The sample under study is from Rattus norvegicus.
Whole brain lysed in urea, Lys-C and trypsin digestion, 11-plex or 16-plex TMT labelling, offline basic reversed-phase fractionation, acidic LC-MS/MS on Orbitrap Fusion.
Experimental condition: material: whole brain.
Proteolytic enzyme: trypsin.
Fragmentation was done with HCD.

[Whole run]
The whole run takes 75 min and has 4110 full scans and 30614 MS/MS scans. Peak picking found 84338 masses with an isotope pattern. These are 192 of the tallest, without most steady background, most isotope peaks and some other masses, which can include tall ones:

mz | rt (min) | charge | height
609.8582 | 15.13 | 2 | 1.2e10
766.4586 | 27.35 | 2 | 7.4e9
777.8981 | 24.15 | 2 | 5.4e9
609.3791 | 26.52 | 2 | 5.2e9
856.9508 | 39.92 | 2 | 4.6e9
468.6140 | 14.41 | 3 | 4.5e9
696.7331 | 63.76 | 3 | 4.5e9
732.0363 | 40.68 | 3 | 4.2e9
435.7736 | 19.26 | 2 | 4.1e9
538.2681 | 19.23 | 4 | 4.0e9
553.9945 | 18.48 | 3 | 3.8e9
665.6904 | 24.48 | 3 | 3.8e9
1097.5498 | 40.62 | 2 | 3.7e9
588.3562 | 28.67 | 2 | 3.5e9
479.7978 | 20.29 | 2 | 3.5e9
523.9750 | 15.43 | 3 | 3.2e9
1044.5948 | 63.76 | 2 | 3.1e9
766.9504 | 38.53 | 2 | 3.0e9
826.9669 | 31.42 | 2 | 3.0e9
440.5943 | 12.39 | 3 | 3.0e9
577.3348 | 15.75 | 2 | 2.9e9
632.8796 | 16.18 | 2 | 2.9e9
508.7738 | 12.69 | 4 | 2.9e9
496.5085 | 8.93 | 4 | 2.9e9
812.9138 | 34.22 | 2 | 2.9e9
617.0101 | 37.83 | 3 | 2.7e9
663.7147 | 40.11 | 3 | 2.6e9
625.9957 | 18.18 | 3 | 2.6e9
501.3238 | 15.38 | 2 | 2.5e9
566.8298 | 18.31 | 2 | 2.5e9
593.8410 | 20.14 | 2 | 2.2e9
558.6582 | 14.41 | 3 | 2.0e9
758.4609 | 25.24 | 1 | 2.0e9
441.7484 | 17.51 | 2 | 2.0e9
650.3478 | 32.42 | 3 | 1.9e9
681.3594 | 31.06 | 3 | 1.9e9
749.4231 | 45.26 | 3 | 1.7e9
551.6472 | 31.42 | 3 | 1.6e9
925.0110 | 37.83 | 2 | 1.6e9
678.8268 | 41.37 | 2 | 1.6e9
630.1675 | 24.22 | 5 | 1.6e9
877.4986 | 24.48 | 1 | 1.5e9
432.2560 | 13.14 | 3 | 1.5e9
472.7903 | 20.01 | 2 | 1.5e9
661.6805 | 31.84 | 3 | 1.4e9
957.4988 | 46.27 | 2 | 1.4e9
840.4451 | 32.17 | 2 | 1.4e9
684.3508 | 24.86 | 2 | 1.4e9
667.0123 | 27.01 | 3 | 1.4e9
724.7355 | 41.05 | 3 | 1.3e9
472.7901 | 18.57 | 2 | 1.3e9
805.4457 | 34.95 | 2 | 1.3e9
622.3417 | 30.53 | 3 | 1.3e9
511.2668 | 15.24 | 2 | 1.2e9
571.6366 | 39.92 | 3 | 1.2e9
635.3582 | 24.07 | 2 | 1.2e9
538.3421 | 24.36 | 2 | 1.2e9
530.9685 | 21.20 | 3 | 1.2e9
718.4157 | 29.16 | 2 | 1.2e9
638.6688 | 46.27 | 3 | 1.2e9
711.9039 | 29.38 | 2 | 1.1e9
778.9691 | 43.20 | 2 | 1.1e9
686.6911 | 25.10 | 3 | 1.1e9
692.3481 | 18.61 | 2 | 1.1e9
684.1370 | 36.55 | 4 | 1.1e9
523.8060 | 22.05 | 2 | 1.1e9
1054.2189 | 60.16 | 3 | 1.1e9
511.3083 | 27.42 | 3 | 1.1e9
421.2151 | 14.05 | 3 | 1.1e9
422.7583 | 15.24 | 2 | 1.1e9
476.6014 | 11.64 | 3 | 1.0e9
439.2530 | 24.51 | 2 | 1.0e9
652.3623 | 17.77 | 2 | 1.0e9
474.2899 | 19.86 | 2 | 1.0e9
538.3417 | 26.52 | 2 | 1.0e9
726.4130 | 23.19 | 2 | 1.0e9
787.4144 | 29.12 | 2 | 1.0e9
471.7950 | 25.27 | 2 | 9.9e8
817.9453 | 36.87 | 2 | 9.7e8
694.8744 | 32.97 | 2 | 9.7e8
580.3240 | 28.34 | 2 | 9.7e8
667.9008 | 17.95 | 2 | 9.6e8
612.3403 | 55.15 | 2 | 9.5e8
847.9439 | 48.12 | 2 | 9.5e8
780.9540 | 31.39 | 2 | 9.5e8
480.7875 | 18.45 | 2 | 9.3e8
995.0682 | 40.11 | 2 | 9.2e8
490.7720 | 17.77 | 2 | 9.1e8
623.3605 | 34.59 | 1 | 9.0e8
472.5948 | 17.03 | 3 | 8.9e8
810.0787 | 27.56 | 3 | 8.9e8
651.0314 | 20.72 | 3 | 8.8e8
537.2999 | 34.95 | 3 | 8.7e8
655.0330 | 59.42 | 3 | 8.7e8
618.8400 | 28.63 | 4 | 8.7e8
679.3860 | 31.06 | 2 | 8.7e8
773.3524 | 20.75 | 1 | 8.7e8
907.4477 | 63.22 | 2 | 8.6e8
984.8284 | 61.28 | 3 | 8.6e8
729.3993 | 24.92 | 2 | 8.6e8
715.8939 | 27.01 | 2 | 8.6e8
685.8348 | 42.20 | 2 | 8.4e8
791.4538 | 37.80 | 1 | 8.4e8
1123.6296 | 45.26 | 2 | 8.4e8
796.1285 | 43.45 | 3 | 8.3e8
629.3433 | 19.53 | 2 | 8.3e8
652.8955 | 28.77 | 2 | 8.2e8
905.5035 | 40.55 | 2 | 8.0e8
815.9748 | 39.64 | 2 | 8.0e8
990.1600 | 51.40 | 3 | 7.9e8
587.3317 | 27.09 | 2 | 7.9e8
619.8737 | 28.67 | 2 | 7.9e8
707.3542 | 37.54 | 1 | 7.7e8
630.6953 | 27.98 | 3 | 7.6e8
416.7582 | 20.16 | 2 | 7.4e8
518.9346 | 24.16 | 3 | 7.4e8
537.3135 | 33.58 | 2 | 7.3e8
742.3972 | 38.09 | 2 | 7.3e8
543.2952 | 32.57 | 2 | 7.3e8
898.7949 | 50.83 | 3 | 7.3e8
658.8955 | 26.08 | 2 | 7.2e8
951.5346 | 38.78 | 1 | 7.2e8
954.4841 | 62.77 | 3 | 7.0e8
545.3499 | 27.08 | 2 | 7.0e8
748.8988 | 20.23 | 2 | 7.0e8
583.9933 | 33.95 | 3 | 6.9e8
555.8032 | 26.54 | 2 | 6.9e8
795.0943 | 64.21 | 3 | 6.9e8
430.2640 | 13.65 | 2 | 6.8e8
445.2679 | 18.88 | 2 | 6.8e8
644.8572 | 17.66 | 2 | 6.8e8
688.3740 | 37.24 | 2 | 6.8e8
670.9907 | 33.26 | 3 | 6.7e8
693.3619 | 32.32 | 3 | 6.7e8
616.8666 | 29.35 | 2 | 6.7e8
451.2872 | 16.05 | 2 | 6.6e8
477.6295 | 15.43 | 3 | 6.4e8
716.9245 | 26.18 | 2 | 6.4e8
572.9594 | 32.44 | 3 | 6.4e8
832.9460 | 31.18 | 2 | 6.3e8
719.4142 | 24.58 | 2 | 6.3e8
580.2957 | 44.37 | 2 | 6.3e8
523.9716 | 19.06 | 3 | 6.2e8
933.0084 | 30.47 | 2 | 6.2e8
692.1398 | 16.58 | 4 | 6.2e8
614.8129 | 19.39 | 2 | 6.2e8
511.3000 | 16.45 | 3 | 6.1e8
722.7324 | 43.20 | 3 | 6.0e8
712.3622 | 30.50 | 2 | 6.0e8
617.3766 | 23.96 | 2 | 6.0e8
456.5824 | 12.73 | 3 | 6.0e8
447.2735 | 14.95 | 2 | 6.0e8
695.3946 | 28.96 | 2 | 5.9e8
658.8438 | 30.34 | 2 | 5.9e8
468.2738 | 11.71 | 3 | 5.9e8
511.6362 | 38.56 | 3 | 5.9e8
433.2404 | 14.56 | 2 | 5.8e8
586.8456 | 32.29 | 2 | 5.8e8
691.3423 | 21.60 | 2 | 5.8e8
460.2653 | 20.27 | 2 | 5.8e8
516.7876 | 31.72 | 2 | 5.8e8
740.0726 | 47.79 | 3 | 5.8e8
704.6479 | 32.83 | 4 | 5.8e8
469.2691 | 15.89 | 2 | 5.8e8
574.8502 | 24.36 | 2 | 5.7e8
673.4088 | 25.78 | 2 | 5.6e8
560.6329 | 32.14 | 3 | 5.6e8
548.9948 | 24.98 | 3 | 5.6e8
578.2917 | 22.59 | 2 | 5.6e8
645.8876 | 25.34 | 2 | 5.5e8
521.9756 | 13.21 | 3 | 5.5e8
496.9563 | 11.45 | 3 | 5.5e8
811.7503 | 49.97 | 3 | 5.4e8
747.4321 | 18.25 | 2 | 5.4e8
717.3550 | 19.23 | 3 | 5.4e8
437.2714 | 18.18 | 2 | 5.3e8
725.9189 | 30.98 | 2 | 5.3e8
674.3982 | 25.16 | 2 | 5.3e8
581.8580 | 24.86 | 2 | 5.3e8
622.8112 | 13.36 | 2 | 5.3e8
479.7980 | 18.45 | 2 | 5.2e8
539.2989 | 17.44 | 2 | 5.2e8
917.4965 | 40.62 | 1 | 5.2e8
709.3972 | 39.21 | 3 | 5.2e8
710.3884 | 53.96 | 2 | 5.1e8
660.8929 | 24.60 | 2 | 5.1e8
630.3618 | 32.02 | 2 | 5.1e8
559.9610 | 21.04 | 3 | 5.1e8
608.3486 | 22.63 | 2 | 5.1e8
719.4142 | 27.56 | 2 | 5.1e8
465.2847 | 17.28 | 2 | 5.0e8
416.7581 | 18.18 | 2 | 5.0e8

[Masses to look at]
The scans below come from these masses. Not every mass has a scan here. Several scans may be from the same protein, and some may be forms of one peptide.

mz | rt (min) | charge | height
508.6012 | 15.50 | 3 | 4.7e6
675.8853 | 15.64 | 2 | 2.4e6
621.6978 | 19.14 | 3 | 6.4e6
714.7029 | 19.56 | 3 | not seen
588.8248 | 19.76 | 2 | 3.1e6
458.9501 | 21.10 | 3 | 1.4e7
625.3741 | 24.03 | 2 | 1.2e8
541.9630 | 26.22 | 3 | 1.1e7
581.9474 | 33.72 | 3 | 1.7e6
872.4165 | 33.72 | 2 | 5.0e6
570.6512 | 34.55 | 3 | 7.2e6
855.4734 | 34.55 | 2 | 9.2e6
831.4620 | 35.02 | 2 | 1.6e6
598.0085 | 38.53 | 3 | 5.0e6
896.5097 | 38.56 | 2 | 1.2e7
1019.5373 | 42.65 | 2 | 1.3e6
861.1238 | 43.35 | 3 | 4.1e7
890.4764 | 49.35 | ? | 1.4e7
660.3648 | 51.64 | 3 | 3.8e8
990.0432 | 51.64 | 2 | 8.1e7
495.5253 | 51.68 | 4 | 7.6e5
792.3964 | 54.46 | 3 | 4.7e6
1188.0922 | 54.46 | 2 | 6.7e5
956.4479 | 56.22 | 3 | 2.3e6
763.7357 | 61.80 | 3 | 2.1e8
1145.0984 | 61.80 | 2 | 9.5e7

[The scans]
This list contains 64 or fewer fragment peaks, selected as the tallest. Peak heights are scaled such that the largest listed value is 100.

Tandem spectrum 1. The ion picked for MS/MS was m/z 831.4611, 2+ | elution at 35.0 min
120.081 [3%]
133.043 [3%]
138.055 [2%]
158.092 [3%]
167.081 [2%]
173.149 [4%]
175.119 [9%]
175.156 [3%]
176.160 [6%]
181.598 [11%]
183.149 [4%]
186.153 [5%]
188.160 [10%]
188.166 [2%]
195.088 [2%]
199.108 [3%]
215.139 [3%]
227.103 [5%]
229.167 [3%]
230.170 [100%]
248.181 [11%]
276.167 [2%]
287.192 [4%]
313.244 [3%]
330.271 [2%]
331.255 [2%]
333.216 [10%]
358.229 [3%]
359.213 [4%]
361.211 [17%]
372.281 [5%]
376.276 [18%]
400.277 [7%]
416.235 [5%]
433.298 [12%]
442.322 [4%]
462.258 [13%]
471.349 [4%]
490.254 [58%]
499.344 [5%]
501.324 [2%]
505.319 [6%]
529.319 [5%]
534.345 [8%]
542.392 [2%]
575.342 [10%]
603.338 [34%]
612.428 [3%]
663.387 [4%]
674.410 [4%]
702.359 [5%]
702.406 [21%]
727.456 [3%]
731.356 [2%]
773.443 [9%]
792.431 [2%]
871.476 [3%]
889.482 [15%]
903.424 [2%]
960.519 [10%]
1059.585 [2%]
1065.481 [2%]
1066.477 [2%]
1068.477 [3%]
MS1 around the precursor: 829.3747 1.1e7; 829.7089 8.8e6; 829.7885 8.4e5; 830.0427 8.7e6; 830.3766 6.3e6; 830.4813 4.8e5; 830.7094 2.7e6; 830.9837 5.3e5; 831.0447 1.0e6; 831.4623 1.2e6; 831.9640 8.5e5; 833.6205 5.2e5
Peptide: [TMT6plex]-MELVAPEETGK[TMT6plex] - very strong
Interpreted peaks:
* 199.108 = internal-PE-28
* 227.103 = internal-PE
* 230.170 = whole tag
* 333.216 = a(1)
* 361.211 = b(1)
* 376.276 = y(1)
* 433.298 = y(2)
* 462.258 = a(2)
* 490.254 = b(2)
* 534.345 = y(3)
* 575.342 = a(3)
* 603.338 = b(3)
* 663.387 = y(4)
* 674.410 = a(4)
* 702.406 = b(4)
* 773.443 = b(5)
* 792.431 = y(5)
* 871.476 = y(6)-18
* 889.482 = y(6)
* 960.519 = y(7)
* 1059.585 = y(8)

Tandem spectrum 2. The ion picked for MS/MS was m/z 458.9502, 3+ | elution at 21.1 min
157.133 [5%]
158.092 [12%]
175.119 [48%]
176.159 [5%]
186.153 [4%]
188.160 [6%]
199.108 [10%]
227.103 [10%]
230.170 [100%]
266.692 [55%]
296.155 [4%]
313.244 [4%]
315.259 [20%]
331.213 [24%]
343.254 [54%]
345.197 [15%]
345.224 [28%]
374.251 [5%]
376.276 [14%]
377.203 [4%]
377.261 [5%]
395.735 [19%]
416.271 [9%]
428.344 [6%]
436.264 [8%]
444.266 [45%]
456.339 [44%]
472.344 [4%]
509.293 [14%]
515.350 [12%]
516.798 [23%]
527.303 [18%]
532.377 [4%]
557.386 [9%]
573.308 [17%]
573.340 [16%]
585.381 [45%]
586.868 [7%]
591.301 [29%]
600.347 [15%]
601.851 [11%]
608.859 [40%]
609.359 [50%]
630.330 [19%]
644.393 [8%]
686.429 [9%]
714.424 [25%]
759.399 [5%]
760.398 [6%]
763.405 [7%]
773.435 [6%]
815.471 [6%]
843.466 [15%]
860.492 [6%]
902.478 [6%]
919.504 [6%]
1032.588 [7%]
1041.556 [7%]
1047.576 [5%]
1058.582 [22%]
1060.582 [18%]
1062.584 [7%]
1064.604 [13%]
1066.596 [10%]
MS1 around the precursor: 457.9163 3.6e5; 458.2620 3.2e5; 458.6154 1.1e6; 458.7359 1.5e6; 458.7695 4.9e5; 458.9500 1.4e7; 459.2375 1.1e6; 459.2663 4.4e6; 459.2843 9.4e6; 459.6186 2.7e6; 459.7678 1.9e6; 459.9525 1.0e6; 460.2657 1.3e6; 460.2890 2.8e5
Peptide: [TMT6plex]-LLEEEK[TMT6plex]R - moderate; or [TMT6plex]-LLEEERK[TMT6plex] - very weak
Another sequence also explains some of the peaks.
Interpreted peaks (top candidate):
* 158.092 = y(1)-17
* 175.119 = y(1)
* 230.170 = whole tag
* 266.692 = y(2)^2+
* 315.259 = a(1)
* 331.213 = y(3)^2+
* 343.254 = b(1)
* 395.735 = y(4)^2+
* 428.344 = a(2)
* 456.339 = b(2)
* 515.350 = y(2)-17
* 516.798 = y(6)^2+
* 532.377 = y(2)
* 557.386 = a(3)
* 585.381 = b(3)
* 644.393 = y(3)-17
* 686.429 = a(4)
* 714.424 = b(4)
* 773.435 = y(4)-17
* 815.471 = a(5)
* 843.466 = b(5)
* 902.478 = y(5)-17
* 919.504 = y(5)
* 1032.588 = y(6)

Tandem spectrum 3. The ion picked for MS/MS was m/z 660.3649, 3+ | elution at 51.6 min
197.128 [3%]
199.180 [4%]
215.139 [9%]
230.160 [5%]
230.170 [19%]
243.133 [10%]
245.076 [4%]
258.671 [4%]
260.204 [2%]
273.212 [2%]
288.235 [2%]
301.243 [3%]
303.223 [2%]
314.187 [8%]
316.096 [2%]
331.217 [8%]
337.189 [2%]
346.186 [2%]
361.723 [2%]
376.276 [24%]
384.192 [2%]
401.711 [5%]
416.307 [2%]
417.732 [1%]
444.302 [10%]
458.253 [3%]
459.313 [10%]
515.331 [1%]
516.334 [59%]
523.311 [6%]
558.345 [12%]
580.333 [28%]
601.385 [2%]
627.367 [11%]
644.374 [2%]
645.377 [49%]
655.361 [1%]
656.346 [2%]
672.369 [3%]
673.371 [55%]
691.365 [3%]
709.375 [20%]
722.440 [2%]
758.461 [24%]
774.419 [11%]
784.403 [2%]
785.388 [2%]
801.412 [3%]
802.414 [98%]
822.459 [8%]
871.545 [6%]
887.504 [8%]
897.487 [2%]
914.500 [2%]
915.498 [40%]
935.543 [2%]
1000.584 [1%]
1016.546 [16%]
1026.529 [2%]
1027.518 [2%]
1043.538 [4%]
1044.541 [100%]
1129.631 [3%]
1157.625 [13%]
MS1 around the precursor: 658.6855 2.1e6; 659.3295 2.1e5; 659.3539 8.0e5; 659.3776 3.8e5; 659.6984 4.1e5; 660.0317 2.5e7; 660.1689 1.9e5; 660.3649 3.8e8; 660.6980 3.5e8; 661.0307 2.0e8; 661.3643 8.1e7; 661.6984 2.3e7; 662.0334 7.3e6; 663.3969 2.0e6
Peptide: [TMT6plex]-TLNDELEIIEGM[Oxidation]K[TMT6plex] - very strong
Interpreted peaks:
* 215.139 = internal-EL-28
* 230.170 = whole tag
* 243.133 = internal-EL
* 245.076 = internal-DE
* 303.223 = a(1)
* 331.217 = b(1)
* 346.186 = y(4)-18^2+
* 376.276 = y(1)
* 416.307 = a(2)
* 444.302 = b(2)
* 459.313 = y(2)-64
* 516.334 = y(3)-64
* 523.311 = y(2)
* 558.345 = b(3)
* 580.333 = y(3)
* 645.377 = a(4)
* 655.361 = b(4)-18
* 656.346 = b(4)-17
* 673.371 = b(4)
* 691.365 = y(4)-18
* 709.375 = y(4)
* 758.461 = y(5)-64
* 774.419 = a(5)
* 784.403 = b(5)-18
* 785.388 = b(5)-17
* 802.414 = b(5)
* 822.459 = y(5)
* 871.545 = y(6)-64
* 887.504 = a(6)
* 897.487 = b(6)-18
* 915.498 = b(6)
* 935.543 = y(6)
* 1000.584 = y(7)-64
* 1016.546 = a(7)
* 1026.529 = b(7)-18
* 1027.518 = b(7)-17
* 1044.541 = b(7)
* 1129.631 = a(8)
* 1157.625 = b(8)

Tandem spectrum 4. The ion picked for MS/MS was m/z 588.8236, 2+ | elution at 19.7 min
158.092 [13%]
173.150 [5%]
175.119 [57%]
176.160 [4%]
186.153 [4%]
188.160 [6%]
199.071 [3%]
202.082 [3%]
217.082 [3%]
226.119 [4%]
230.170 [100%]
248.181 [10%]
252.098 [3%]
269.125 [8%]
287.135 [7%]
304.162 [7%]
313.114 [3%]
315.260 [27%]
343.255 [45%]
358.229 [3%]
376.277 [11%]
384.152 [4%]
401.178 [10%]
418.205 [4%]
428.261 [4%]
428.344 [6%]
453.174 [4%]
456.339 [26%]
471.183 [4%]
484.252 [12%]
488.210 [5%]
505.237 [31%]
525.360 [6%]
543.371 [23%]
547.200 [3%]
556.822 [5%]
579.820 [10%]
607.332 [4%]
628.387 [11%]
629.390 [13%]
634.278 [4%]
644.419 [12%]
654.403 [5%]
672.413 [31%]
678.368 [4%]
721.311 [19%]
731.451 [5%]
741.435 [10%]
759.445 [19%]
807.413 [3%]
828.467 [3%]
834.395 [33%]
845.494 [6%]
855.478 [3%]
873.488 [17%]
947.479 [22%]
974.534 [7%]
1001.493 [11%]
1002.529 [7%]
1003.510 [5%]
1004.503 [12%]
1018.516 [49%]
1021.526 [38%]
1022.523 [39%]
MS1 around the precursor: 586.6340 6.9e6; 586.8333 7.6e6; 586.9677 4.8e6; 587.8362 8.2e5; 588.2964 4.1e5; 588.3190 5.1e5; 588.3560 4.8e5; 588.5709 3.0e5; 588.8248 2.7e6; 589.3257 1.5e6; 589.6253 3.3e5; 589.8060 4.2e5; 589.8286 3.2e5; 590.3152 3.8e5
Peptide: [TMT6plex]-LLSESNER - very strong
Interpreted peaks:
* 158.092 = y(1)-17
* 175.119 = y(1)
* 199.071 = internal-SE-18
* 202.082 = internal-SN
* 217.082 = internal-SE
* 230.170 = whole tag
* 287.135 = y(2)-17
* 304.162 = y(2)
* 315.260 = a(1)
* 343.255 = b(1)
* 401.178 = y(3)-17
* 418.205 = y(3)
* 428.344 = a(2)
* 456.339 = b(2)
* 488.210 = y(4)-17
* 505.237 = y(4)
* 525.360 = b(3)-18
* 543.371 = b(3)
* 579.820 = precursor-18^2+
* 634.278 = y(5)
* 644.419 = a(4)
* 654.403 = b(4)-18
* 672.413 = b(4)
* 721.311 = y(6)
* 731.451 = a(5)
* 741.435 = b(5)-18
* 759.445 = b(5)
* 834.395 = y(7)
* 845.494 = a(6)
* 855.478 = b(6)-18
* 873.488 = b(6)
* 974.534 = a(7)
* 1002.529 = b(7)

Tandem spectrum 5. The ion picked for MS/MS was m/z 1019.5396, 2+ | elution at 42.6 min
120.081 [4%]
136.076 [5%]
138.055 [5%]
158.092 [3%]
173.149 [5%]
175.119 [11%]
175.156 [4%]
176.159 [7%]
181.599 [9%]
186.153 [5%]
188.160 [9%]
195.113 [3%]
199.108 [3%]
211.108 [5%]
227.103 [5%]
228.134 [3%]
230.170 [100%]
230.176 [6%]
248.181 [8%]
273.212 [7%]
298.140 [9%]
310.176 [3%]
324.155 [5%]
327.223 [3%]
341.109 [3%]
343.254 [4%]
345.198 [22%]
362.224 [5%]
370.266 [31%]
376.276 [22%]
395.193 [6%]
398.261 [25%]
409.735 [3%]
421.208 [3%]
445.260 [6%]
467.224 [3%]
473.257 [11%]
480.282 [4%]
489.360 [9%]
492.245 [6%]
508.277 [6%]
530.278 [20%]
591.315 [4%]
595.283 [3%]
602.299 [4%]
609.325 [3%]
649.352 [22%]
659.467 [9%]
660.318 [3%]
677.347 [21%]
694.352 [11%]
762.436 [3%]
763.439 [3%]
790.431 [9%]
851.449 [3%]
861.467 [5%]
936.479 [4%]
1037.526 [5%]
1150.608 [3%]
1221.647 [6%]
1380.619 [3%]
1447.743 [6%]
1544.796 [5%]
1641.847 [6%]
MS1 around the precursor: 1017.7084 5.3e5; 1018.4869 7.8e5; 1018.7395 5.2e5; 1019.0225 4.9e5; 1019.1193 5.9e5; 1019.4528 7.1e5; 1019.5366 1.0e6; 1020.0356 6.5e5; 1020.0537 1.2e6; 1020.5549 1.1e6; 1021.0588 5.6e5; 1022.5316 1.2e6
Peptide: [TMT6plex]-DQGFIAC[Carbamidomethyl]GGEDGLLK[TMT6plex] - very strong
Interpreted peaks:
* 120.081 = F immonium
* 230.170 = whole tag
* 345.198 = b(1)
* 376.276 = y(1)
* 445.260 = a(2)
* 473.257 = b(2)
* 489.360 = y(2)
* 530.278 = b(3)
* 649.352 = a(4)
* 659.467 = y(4)
* 660.318 = b(4)-17
* 677.347 = b(4)
* 762.436 = a(5)
* 790.431 = b(5)
* 861.467 = b(6)

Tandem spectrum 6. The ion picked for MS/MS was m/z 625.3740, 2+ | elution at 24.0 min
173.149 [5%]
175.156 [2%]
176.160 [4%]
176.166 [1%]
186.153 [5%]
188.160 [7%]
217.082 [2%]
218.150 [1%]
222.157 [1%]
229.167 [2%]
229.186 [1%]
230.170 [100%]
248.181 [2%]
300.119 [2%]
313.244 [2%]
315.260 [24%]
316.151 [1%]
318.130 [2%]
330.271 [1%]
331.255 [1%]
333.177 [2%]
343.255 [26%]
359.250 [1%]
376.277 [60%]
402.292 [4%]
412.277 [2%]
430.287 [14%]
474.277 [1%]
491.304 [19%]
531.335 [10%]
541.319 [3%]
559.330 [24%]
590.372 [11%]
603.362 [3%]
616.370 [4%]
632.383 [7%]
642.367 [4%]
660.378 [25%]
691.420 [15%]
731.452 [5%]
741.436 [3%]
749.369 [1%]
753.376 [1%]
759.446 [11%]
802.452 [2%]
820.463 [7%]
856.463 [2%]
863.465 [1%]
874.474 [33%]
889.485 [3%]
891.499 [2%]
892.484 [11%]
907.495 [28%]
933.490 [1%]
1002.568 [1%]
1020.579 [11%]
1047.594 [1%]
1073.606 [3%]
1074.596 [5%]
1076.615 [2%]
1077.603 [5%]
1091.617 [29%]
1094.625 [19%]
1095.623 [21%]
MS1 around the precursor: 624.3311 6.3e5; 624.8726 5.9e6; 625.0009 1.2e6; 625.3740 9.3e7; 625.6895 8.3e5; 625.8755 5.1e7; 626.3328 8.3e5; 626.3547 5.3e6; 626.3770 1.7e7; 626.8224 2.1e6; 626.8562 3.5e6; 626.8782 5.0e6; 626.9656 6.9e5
Peptide: [TMT6plex]-LSETVDK[TMT6plex] - very strong
Interpreted peaks:
* 217.082 = internal-SE
* 230.170 = whole tag
* 300.119 = internal-SET-18
* 315.260 = a(1)
* 316.151 = internal-TVD
* 318.130 = internal-SET
* 343.255 = b(1)
* 359.250 = y(1)-17
* 376.277 = y(1)
* 402.292 = a(2)
* 412.277 = b(2)-18
* 430.287 = b(2)
* 474.277 = y(2)-17
* 491.304 = y(2)
* 531.335 = a(3)
* 541.319 = b(3)-18
* 559.330 = b(3)
* 590.372 = y(3)
* 616.370 = precursor-18^2+
* 632.383 = a(4)
* 642.367 = b(4)-18
* 660.378 = b(4)
* 691.420 = y(4)
* 731.452 = a(5)
* 741.436 = b(5)-18
* 759.446 = b(5)
* 802.452 = y(5)-18
* 820.463 = y(5)
* 856.463 = b(6)-18
* 874.474 = b(6)
* 889.485 = y(6)-18
* 907.495 = y(6)

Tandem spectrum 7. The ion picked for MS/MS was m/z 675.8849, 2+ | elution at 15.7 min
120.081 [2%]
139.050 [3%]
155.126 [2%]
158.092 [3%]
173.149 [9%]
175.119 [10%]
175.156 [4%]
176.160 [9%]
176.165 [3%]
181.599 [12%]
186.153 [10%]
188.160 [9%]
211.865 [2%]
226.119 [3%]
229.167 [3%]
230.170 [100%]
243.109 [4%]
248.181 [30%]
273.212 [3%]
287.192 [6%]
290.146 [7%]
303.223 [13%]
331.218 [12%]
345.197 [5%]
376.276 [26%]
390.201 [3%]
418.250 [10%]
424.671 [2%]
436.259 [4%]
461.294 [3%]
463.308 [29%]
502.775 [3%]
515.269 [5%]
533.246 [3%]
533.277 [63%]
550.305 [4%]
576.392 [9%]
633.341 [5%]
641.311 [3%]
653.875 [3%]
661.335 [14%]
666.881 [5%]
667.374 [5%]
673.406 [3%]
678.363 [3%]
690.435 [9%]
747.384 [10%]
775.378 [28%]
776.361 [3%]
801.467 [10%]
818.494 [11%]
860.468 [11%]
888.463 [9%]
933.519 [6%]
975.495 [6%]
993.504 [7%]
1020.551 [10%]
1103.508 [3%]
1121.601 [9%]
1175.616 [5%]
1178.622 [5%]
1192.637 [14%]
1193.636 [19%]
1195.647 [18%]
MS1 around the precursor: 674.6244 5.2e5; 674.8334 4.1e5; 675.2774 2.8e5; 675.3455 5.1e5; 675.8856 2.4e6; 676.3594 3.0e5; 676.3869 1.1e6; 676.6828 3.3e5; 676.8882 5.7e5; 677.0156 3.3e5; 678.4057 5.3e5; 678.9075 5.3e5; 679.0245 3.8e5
Peptide: [TMT6plex]-TSDQNLSK[TMT6plex] - very strong
Interpreted peaks:
* 230.170 = whole tag
* 243.109 = internal-QN
* 303.223 = a(1)
* 331.218 = b(1)
* 376.276 = y(1)
* 418.250 = b(2)
* 463.308 = y(2)
* 515.269 = b(3)-18
* 533.277 = b(3)
* 576.392 = y(3)
* 633.341 = a(4)
* 661.335 = b(4)
* 666.881 = precursor-18^2+
* 667.374 = precursor-17^2+
* 673.406 = y(4)-17
* 690.435 = y(4)
* 747.384 = a(5)
* 775.378 = b(5)
* 801.467 = y(5)-17
* 818.494 = y(5)
* 860.468 = a(6)
* 888.463 = b(6)
* 933.519 = y(6)
* 975.495 = b(7)
* 1020.551 = y(7)

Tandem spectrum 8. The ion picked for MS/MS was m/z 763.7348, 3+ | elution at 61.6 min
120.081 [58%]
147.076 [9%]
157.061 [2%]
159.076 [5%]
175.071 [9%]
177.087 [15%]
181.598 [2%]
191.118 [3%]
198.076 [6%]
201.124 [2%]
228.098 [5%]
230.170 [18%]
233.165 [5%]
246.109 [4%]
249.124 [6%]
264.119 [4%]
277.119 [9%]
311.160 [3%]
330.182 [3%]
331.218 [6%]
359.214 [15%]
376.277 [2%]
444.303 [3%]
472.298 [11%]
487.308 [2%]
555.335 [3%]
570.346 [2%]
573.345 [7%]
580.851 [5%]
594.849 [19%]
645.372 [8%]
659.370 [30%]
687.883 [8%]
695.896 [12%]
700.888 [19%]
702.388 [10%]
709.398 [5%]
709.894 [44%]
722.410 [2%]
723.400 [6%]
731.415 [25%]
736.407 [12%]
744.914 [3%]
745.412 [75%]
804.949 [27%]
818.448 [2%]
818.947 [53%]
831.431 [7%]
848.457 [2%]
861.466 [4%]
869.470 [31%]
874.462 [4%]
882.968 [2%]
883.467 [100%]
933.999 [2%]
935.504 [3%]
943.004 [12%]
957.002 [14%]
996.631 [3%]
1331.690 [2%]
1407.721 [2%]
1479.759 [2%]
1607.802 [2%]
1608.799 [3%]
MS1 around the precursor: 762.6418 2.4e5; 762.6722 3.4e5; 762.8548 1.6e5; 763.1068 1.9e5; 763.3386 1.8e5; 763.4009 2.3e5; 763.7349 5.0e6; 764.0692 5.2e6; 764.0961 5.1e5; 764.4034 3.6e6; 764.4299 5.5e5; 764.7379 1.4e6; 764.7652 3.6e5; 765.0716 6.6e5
Peptide: [TMT6plex]-ELTEEK[TMT6plex]ETAFEFLSSA - very strong
Interpreted peaks:
* 120.081 = F immonium
* 147.076 = internal-SS-28
* 157.061 = internal-SS-18
* 159.076 = y(2)-18
* 175.071 = internal-SS
* 177.087 = y(2)
* 201.124 = internal-LS
* 230.170 = whole tag
* 246.109 = y(3)-18
* 249.124 = internal-FE-28
* 264.119 = y(3)
* 277.119 = internal-FE
* 331.218 = a(1)
* 359.214 = b(1)
* 444.303 = a(2)
* 472.298 = b(2)
* 487.308 = internal-EK[TMT6plex]
* 555.335 = b(3)-18
* 573.345 = b(3)
* 594.849 = b(6)^2+
* 659.370 = b(7)^2+
* 700.888 = b(8)-18^2+
* 702.388 = b(4)
* 709.894 = b(8)^2+
* 736.407 = b(9)-18^2+
* 745.412 = b(9)^2+
* 818.947 = b(10)^2+
* 831.431 = b(5)
* 874.462 = b(11)-18^2+
* 883.467 = b(11)^2+
* 957.002 = b(12)^2+

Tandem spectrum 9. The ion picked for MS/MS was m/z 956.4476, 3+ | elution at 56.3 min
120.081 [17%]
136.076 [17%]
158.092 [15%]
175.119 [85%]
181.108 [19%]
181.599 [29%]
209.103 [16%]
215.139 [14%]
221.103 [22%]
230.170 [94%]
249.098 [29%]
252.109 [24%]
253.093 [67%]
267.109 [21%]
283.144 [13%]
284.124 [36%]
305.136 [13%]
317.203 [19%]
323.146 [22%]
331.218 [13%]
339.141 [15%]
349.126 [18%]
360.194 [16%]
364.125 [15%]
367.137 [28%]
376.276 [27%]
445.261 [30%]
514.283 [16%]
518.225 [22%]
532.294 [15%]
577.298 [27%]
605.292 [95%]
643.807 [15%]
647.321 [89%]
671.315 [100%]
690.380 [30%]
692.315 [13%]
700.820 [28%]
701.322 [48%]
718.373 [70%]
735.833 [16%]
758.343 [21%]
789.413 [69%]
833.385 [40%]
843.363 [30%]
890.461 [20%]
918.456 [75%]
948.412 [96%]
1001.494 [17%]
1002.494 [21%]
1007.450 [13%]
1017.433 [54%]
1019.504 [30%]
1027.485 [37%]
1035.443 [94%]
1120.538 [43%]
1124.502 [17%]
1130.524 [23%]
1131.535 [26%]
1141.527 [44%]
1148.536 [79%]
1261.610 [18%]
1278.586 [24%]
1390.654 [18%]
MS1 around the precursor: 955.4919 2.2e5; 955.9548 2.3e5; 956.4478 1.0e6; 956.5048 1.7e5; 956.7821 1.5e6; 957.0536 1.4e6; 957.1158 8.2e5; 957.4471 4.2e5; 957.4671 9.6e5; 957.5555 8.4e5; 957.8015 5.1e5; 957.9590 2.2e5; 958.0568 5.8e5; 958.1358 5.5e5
Peptide: [TMT6plex]-TGSGDADDSLLEQAHNAIGDYFADR - very strong
Interpreted peaks:
* 120.081 = F immonium
* 136.076 = Y immonium
* 158.092 = y(1)-17
* 175.119 = y(1)
* 181.108 = internal-AH-28
* 209.103 = internal-AH
* 230.170 = whole tag
* 252.109 = internal-HN
* 323.146 = internal-AHN
* 331.218 = b(1)
* 514.283 = b(4)-18
* 532.294 = b(4)
* 647.321 = b(5)
* 671.315 = y(5)
* 833.385 = b(7)
* 843.363 = y(7)
* 948.412 = b(8)
* 1007.450 = a(9)
* 1017.433 = b(9)-18
* 1027.485 = y(9)
* 1035.443 = b(9)
* 1120.538 = a(10)
* 1124.502 = y(10)-17
* 1130.524 = b(10)-18
* 1131.535 = b(10)-18 13C
* 1141.527 = y(10)
* 1148.536 = b(10)
* 1261.610 = b(11)
* 1278.586 = y(11)
* 1390.654 = b(12)

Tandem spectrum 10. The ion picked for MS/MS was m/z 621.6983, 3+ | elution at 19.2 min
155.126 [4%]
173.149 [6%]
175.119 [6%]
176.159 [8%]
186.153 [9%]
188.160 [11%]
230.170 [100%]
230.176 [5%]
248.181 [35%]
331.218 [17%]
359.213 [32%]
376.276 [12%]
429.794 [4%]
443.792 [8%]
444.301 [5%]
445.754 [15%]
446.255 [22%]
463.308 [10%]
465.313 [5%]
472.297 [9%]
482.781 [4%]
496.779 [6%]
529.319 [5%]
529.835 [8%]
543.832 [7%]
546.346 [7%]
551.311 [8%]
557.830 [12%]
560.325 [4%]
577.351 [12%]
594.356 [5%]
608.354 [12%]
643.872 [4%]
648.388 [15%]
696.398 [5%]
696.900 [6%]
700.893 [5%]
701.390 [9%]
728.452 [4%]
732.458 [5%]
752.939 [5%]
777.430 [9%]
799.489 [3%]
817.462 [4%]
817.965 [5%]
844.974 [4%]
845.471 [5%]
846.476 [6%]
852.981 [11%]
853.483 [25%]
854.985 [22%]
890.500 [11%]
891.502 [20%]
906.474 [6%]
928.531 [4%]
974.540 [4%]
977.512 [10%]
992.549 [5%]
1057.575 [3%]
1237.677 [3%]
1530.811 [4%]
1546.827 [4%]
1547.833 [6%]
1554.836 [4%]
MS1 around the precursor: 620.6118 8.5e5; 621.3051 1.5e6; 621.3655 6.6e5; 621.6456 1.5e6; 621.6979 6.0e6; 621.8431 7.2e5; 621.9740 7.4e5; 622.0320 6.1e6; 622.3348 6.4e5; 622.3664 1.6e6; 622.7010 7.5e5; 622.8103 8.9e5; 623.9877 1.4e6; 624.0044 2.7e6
Peptide: [TMT6plex]-ELGK[TMT6plex]AEEANSK[TMT6plex] - very strong
Interpreted peaks:
* 230.170 = whole tag
* 331.218 = a(1)
* 359.213 = b(1)
* 376.276 = y(1)
* 443.792 = b(4)^2+
* 444.301 = a(2)
* 463.308 = y(2)
* 472.297 = b(2)
* 529.319 = b(3)
* 543.832 = b(6)^2+
* 560.325 = y(3)-17
* 577.351 = y(3)
* 608.354 = b(7)^2+
* 643.872 = b(8)^2+
* 648.388 = y(4)
* 696.398 = y(9)^2+
* 696.900 = y(9)^2+ 13C
* 700.893 = b(9)^2+
* 752.939 = y(10)^2+
* 777.430 = y(5)
* 906.474 = y(6)
* 977.512 = y(7)

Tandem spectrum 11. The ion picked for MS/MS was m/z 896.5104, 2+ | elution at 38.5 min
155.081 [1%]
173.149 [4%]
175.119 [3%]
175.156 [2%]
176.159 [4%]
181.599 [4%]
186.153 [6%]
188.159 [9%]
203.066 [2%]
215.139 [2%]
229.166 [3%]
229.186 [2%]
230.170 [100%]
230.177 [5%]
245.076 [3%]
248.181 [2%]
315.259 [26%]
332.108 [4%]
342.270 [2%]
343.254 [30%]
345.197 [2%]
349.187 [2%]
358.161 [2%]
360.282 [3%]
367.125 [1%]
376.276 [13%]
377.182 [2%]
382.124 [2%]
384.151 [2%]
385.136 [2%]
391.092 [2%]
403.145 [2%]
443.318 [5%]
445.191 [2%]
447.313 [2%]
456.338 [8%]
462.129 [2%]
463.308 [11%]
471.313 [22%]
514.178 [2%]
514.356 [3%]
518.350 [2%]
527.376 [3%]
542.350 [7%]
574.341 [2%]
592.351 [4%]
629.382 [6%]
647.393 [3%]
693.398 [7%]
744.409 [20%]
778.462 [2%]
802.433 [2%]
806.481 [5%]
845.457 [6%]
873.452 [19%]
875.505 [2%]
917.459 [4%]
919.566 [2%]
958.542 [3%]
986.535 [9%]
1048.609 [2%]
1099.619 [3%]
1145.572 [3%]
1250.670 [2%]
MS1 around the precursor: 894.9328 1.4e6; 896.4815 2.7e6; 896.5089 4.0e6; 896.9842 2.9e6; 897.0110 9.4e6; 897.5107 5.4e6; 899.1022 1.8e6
Peptide: [TMT6plex]-LQASDELLTESK[TMT6plex] - very strong
Interpreted peaks:
* 203.066 = internal-SD
* 215.139 = internal-LT
* 230.170 = whole tag
* 245.076 = internal-DE
* 315.259 = a(1)
* 332.108 = internal-SDE
* 343.254 = b(1)
* 358.161 = internal-DEL
* 376.276 = y(1)
* 403.145 = internal-ASDE
* 443.318 = a(2)
* 445.191 = internal-SDEL
* 463.308 = y(2)
* 471.313 = b(2)
* 514.356 = a(3)
* 542.350 = b(3)
* 574.341 = y(3)-18
* 592.351 = y(3)
* 629.382 = b(4)
* 693.398 = y(4)
* 744.409 = b(5)
* 806.481 = y(5)
* 845.457 = a(6)
* 873.452 = b(6)
* 919.566 = y(6)
* 958.542 = a(7)
* 986.535 = b(7)
* 1048.609 = y(7)
* 1099.619 = b(8)
* 1250.670 = y(9)

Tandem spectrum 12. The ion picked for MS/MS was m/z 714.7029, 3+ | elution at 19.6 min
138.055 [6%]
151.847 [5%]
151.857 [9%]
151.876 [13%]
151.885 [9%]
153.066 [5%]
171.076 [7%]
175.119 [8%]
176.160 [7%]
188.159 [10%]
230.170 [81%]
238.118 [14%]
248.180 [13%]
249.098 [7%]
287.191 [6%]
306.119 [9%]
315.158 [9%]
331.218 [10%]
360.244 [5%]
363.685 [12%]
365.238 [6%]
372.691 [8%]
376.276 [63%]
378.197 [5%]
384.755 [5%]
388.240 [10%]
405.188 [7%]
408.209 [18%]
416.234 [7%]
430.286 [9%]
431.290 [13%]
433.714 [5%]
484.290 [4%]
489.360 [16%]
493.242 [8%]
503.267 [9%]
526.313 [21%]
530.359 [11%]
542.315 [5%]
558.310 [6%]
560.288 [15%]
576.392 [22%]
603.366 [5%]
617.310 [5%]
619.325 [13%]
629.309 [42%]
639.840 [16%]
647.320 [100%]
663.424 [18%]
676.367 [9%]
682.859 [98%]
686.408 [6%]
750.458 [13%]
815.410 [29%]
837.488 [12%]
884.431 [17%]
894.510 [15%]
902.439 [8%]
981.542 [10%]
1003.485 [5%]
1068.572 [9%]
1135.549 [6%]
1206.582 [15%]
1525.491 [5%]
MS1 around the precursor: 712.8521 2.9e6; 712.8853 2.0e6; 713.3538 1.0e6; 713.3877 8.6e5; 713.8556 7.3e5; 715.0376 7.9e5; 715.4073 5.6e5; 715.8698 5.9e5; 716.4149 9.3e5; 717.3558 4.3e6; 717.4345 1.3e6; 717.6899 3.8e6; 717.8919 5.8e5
Peptide: [TMT6plex]-DASGSPASTASSGSSSSLK[TMT6plex] - very strong
Interpreted peaks:
* 230.170 = whole tag
* 376.276 = y(1)
* 388.240 = a(2)
* 416.234 = b(2)
* 489.360 = y(2)
* 503.267 = b(3)
* 560.288 = b(4)
* 576.392 = y(3)
* 619.325 = a(5)
* 629.309 = b(5)-18
* 647.320 = b(5)
* 663.424 = y(4)
* 750.458 = y(5)
* 815.410 = b(7)
* 837.488 = y(6)
* 884.431 = b(8)-18
* 894.510 = y(7)
* 902.439 = b(8)
* 981.542 = y(8)
* 1003.485 = b(9)
* 1068.572 = y(9)

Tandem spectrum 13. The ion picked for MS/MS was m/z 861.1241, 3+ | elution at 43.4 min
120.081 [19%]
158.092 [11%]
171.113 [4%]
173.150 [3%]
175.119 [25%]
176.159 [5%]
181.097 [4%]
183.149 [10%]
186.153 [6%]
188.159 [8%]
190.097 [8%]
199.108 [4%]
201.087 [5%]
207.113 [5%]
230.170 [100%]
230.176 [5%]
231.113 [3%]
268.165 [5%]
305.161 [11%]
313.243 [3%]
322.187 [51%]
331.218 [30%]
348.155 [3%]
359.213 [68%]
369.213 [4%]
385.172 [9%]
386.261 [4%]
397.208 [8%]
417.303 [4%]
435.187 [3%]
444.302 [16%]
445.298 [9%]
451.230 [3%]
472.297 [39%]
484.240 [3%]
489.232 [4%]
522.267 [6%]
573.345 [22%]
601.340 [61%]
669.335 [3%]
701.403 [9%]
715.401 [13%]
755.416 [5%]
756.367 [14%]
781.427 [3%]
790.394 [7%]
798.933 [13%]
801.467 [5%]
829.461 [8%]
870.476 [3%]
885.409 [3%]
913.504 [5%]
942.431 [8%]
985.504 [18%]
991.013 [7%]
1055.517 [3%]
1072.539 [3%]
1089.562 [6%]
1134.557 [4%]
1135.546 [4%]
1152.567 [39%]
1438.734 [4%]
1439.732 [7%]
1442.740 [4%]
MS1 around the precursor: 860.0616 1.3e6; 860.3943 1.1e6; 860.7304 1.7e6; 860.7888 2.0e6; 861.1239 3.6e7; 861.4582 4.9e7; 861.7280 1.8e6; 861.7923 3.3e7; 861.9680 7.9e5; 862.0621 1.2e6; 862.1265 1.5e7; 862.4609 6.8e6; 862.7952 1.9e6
Peptide: [TMT6plex]-ELEPTADSK[TMT6plex]PLGESFAEFR - very strong
Interpreted peaks:
* 120.081 = F immonium
* 158.092 = y(1)-17
* 171.113 = internal-LG
* 175.119 = y(1)
* 181.097 = internal-PT-18
* 199.108 = internal-PT
* 201.087 = internal-AE
* 230.170 = whole tag
* 268.165 = internal-PLG
* 305.161 = y(2)-17
* 322.187 = y(2)
* 331.218 = a(1)
* 348.155 = internal-FAE
* 359.213 = b(1)
* 385.172 = internal-PTAD
* 397.208 = internal-PLGE
* 417.303 = internal-SK[TMT6plex]-28
* 435.187 = internal-ESFA
* 444.302 = a(2)
* 445.298 = internal-SK[TMT6plex]
* 451.230 = y(3)
* 472.297 = b(2)
* 484.240 = internal-PLGES
* 522.267 = y(4)
* 573.345 = a(3)
* 601.340 = b(3)
* 669.335 = y(5)
* 715.401 = b(9)^2+
* 755.416 = y(11)^2+
* 756.367 = y(6)
* 781.427 = b(5)-18
* 798.933 = y(12)^2+
* 829.461 = internal-PTADSK[TMT6plex]
* 870.476 = b(6)
* 885.409 = y(7)
* 913.504 = b(13)^2+
* 942.431 = y(8)
* 985.504 = b(7)
* 991.013 = y(16)^2+
* 1055.517 = y(9)
* 1072.539 = b(8)
* 1134.557 = y(10)-18
* 1135.546 = y(10)-17
* 1152.567 = y(10)

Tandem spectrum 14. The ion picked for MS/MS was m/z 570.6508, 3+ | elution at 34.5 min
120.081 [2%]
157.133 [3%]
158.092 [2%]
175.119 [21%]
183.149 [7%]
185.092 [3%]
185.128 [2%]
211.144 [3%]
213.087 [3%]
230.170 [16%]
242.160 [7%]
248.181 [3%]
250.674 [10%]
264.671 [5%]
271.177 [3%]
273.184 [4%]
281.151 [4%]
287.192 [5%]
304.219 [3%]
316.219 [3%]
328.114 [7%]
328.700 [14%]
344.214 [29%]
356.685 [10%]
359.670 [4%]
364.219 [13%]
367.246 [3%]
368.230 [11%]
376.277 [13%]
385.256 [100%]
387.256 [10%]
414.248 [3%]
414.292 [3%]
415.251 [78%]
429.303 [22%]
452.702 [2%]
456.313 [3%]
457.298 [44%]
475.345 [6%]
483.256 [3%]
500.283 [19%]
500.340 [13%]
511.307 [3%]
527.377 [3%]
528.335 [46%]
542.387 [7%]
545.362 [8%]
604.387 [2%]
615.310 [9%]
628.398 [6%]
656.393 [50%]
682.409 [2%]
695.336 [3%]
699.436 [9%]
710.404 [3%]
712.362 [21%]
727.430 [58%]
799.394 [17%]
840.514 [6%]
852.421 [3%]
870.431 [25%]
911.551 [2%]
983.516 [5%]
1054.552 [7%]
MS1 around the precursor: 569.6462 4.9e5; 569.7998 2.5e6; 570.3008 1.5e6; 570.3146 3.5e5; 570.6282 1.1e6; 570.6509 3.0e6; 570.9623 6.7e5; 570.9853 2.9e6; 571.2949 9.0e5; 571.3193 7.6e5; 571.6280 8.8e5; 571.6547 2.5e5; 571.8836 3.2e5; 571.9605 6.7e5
Peptide: [TMT6plex]-GQIQALASPDDPIR - very strong
Interpreted peaks:
* 157.133 = internal-AL-28
* 158.092 = y(1)-17
* 175.119 = y(1)
* 183.149 = internal-PI-28
* 185.092 = internal-SP
* 185.128 = internal-AL
* 211.144 = internal-PI
* 213.087 = internal-PD
* 230.170 = whole tag
* 271.177 = y(2)-17
* 287.192 = b(1)
* 328.114 = internal-PDD
* 356.685 = y(6)^2+
* 367.246 = y(3)-18
* 368.230 = y(3)-17
* 385.256 = y(3)
* 387.256 = a(2)
* 415.251 = b(2)
* 483.256 = y(4)-17
* 500.283 = y(4)
* 500.340 = a(3)
* 511.307 = b(3)-17
* 528.335 = b(3)
* 615.310 = y(5)
* 628.398 = a(4)
* 656.393 = b(4)
* 695.336 = y(6)-17
* 699.436 = a(5)
* 710.404 = b(5)-17
* 712.362 = y(6)
* 727.430 = b(5)
* 799.394 = y(7)
* 840.514 = b(6)
* 852.421 = y(8)-18
* 870.431 = y(8)
* 911.551 = b(7)
* 983.516 = y(9)
* 1054.552 = y(10)

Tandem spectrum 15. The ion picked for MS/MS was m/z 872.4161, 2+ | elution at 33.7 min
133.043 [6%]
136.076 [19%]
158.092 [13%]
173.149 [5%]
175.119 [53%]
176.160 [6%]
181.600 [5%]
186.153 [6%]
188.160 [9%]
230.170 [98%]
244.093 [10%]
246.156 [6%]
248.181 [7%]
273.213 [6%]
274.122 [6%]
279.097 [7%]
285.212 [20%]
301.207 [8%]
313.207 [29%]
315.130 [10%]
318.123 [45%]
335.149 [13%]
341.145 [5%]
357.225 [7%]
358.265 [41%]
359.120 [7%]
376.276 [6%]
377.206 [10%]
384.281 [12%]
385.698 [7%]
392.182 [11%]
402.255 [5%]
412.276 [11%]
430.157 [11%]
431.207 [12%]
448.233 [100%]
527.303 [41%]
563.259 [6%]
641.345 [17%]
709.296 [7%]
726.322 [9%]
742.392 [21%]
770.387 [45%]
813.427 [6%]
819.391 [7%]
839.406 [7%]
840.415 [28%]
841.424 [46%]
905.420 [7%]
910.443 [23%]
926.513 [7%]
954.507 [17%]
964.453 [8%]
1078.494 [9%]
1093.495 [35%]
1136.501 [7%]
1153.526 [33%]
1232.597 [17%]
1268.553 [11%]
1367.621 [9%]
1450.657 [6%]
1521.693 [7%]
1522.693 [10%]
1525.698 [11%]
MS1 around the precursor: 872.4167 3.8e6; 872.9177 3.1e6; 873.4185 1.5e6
Peptide: [TMT6plex]-M[Oxidation]VDNEAIYDIC[Carbamidomethyl]R - very strong
Interpreted peaks:
* 133.043 = C(cam) immonium
* 136.076 = Y immonium
* 158.092 = y(1)-17
* 175.119 = y(1)
* 230.170 = whole tag
* 315.130 = internal-NEA
* 318.123 = y(2)-17
* 335.149 = y(2)
* 359.120 = internal-DNE
* 377.206 = b(1)
* 392.182 = internal-IYD
* 412.276 = b(2)-64
* 430.157 = internal-DNEA
* 431.207 = y(3)-17
* 448.233 = y(3)
* 527.303 = b(3)-64
* 563.259 = y(4)
* 641.345 = b(4)-64
* 709.296 = y(5)-17
* 726.322 = y(5)
* 770.387 = b(5)-64
* 839.406 = y(6)
* 840.415 = precursor-64^2+
* 841.424 = b(6)-64
* 905.420 = b(6)
* 910.443 = y(7)
* 954.507 = b(7)-64
* 1136.501 = y(9)-17
* 1153.526 = y(9)
* 1232.597 = b(9)-64
* 1268.553 = y(10)
* 1367.621 = y(11)

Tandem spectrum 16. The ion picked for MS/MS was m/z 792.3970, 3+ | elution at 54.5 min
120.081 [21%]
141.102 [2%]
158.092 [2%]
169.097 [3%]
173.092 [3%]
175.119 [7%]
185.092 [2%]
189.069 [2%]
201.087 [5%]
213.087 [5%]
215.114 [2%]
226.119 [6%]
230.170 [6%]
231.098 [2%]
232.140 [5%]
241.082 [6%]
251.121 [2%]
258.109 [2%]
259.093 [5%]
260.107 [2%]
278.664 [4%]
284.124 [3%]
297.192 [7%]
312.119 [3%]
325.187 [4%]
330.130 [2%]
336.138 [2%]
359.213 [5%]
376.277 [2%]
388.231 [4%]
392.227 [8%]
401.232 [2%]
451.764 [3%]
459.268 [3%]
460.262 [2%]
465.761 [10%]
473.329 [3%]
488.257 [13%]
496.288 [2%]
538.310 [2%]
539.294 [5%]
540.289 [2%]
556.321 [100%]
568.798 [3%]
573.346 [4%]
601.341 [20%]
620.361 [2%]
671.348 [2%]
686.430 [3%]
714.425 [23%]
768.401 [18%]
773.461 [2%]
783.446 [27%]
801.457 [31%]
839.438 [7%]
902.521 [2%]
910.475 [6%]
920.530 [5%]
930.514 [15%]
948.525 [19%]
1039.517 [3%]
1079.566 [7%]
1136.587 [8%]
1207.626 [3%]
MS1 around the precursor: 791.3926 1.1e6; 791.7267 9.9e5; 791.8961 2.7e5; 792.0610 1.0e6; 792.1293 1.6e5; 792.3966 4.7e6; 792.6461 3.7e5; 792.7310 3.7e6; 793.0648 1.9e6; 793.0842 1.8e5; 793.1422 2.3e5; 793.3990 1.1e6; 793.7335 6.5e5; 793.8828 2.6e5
Peptide: [TMT6plex]-EELLSFMGAEEAAPDPAGVGR - very strong
Interpreted peaks:
* 120.081 = F immonium
* 141.102 = internal-AP-28
* 158.092 = y(1)-17
* 169.097 = internal-AP
* 173.092 = internal-AE-28
* 175.119 = y(1)
* 185.092 = internal-PD-28
* 189.069 = internal-MG
* 201.087 = internal-AE
* 213.087 = internal-PD
* 215.114 = y(2)-17
* 226.119 = internal-PAG
* 230.170 = whole tag
* 231.098 = internal-EE-28
* 232.140 = y(2)
* 241.082 = internal-EE-18
* 258.109 = internal-GAE
* 259.093 = internal-EE
* 260.107 = internal-MGA
* 278.664 = y(6)^2+
* 284.124 = internal-APD
* 312.119 = internal-AEE-18
* 325.187 = internal-PAGV
* 330.130 = internal-AEE
* 336.138 = internal-FMG
* 359.213 = b(1)
* 388.231 = y(4)
* 459.268 = y(5)
* 460.262 = a(2)
* 488.257 = b(2)
* 539.294 = y(6)-17
* 556.321 = y(6)
* 573.346 = a(3)
* 601.341 = b(3)
* 671.348 = y(7)
* 686.430 = a(4)
* 714.425 = b(4)
* 768.401 = y(8)
* 773.461 = a(5)
* 783.446 = b(5)-18
* 801.457 = b(5)
* 839.438 = y(9)
* 910.475 = y(10)
* 920.530 = a(6)
* 930.514 = b(6)-18
* 948.525 = b(6)
* 1039.517 = y(11)
* 1079.566 = b(7)
* 1136.587 = b(8)
* 1207.626 = b(9)

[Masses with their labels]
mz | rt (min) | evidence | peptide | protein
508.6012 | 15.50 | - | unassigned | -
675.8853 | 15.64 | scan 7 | [TMT6plex]-TSDQNLSK[TMT6plex] | Synrg
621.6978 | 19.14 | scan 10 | [TMT6plex]-ELGK[TMT6plex]AEEANSK[TMT6plex] | Ppfia3
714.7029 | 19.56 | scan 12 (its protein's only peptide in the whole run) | [TMT6plex]-DASGSPASTASSGSSSSLK[TMT6plex] | Tle1 (rests on one peptide)
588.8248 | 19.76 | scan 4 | [TMT6plex]-LLSESNER | Ppfia3 (or a close relative)
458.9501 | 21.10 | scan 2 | [TMT6plex]-LLEEEK[TMT6plex]R (uncertain) | -
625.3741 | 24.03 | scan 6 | [TMT6plex]-LSETVDK[TMT6plex] | Ppfia3
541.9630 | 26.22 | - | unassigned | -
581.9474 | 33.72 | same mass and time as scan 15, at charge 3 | [TMT6plex]-M[Oxidation]VDNEAIYDIC[Carbamidomethyl]R | Tuba1b (or a close relative)
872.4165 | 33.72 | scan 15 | [TMT6plex]-M[Oxidation]VDNEAIYDIC[Carbamidomethyl]R | Tuba1b (or a close relative)
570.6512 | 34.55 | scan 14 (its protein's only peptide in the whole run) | [TMT6plex]-GQIQALASPDDPIR | Tcp11l1 (rests on one peptide)
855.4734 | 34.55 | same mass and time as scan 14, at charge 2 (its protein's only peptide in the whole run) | [TMT6plex]-GQIQALASPDDPIR | Tcp11l1 (rests on one peptide)
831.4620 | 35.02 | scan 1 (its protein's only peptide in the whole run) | [TMT6plex]-MELVAPEETGK[TMT6plex] | Tsc22d4 (rests on one peptide)
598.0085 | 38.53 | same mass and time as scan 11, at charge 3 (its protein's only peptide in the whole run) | [TMT6plex]-LQASDELLTESK[TMT6plex] | Rint1 (rests on one peptide)
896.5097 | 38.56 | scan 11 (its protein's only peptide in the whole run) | [TMT6plex]-LQASDELLTESK[TMT6plex] | Rint1 (rests on one peptide)
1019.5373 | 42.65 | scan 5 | [TMT6plex]-DQGFIAC[Carbamidomethyl]GGEDGLLK[TMT6plex] | Wdr35
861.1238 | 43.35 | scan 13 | [TMT6plex]-ELEPTADSK[TMT6plex]PLGESFAEFR | Synrg
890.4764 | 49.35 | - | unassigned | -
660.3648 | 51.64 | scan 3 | [TMT6plex]-TLNDELEIIEGM[Oxidation]K[TMT6plex] | Hspd1
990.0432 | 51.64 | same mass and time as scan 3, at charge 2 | [TMT6plex]-TLNDELEIIEGM[Oxidation]K[TMT6plex] | Hspd1
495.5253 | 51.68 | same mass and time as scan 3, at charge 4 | [TMT6plex]-TLNDELEIIEGM[Oxidation]K[TMT6plex] | Hspd1
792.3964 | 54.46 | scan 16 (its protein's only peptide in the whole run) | [TMT6plex]-EELLSFMGAEEAAPDPAGVGR | Sh2b1 (rests on one peptide)
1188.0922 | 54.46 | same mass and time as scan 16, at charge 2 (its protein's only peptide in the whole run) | [TMT6plex]-EELLSFMGAEEAAPDPAGVGR | Sh2b1 (rests on one peptide)
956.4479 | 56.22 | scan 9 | [TMT6plex]-TGSGDADDSLLEQAHNAIGDYFADR | Wdr35
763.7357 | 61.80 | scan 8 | [TMT6plex]-ELTEEK[TMT6plex]ETAFEFLSSA | Mdh1
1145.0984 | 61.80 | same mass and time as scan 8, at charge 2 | [TMT6plex]-ELTEEK[TMT6plex]ETAFEFLSSA | Mdh1

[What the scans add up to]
- Scans 4, 6 and 10: 3 peptides of Liprin-alpha-3 (Ppfia3, Q91Z79). These scans cover residues 276-286 and 430-444 of its 1192 residues. 1 of the peptides could also come from a close relative.
- Scans 5 and 9: 2 peptides of WD repeat-containing protein 35 (Wdr35, A6N6J5). These scans cover residues 25-39 and 778-802 of its 1170 residues.
- Scans 7 and 13: 2 peptides of Synergin gamma (Synrg, Q9JKC9). These scans cover residues 362-369 and 640-658 of its 1329 residues.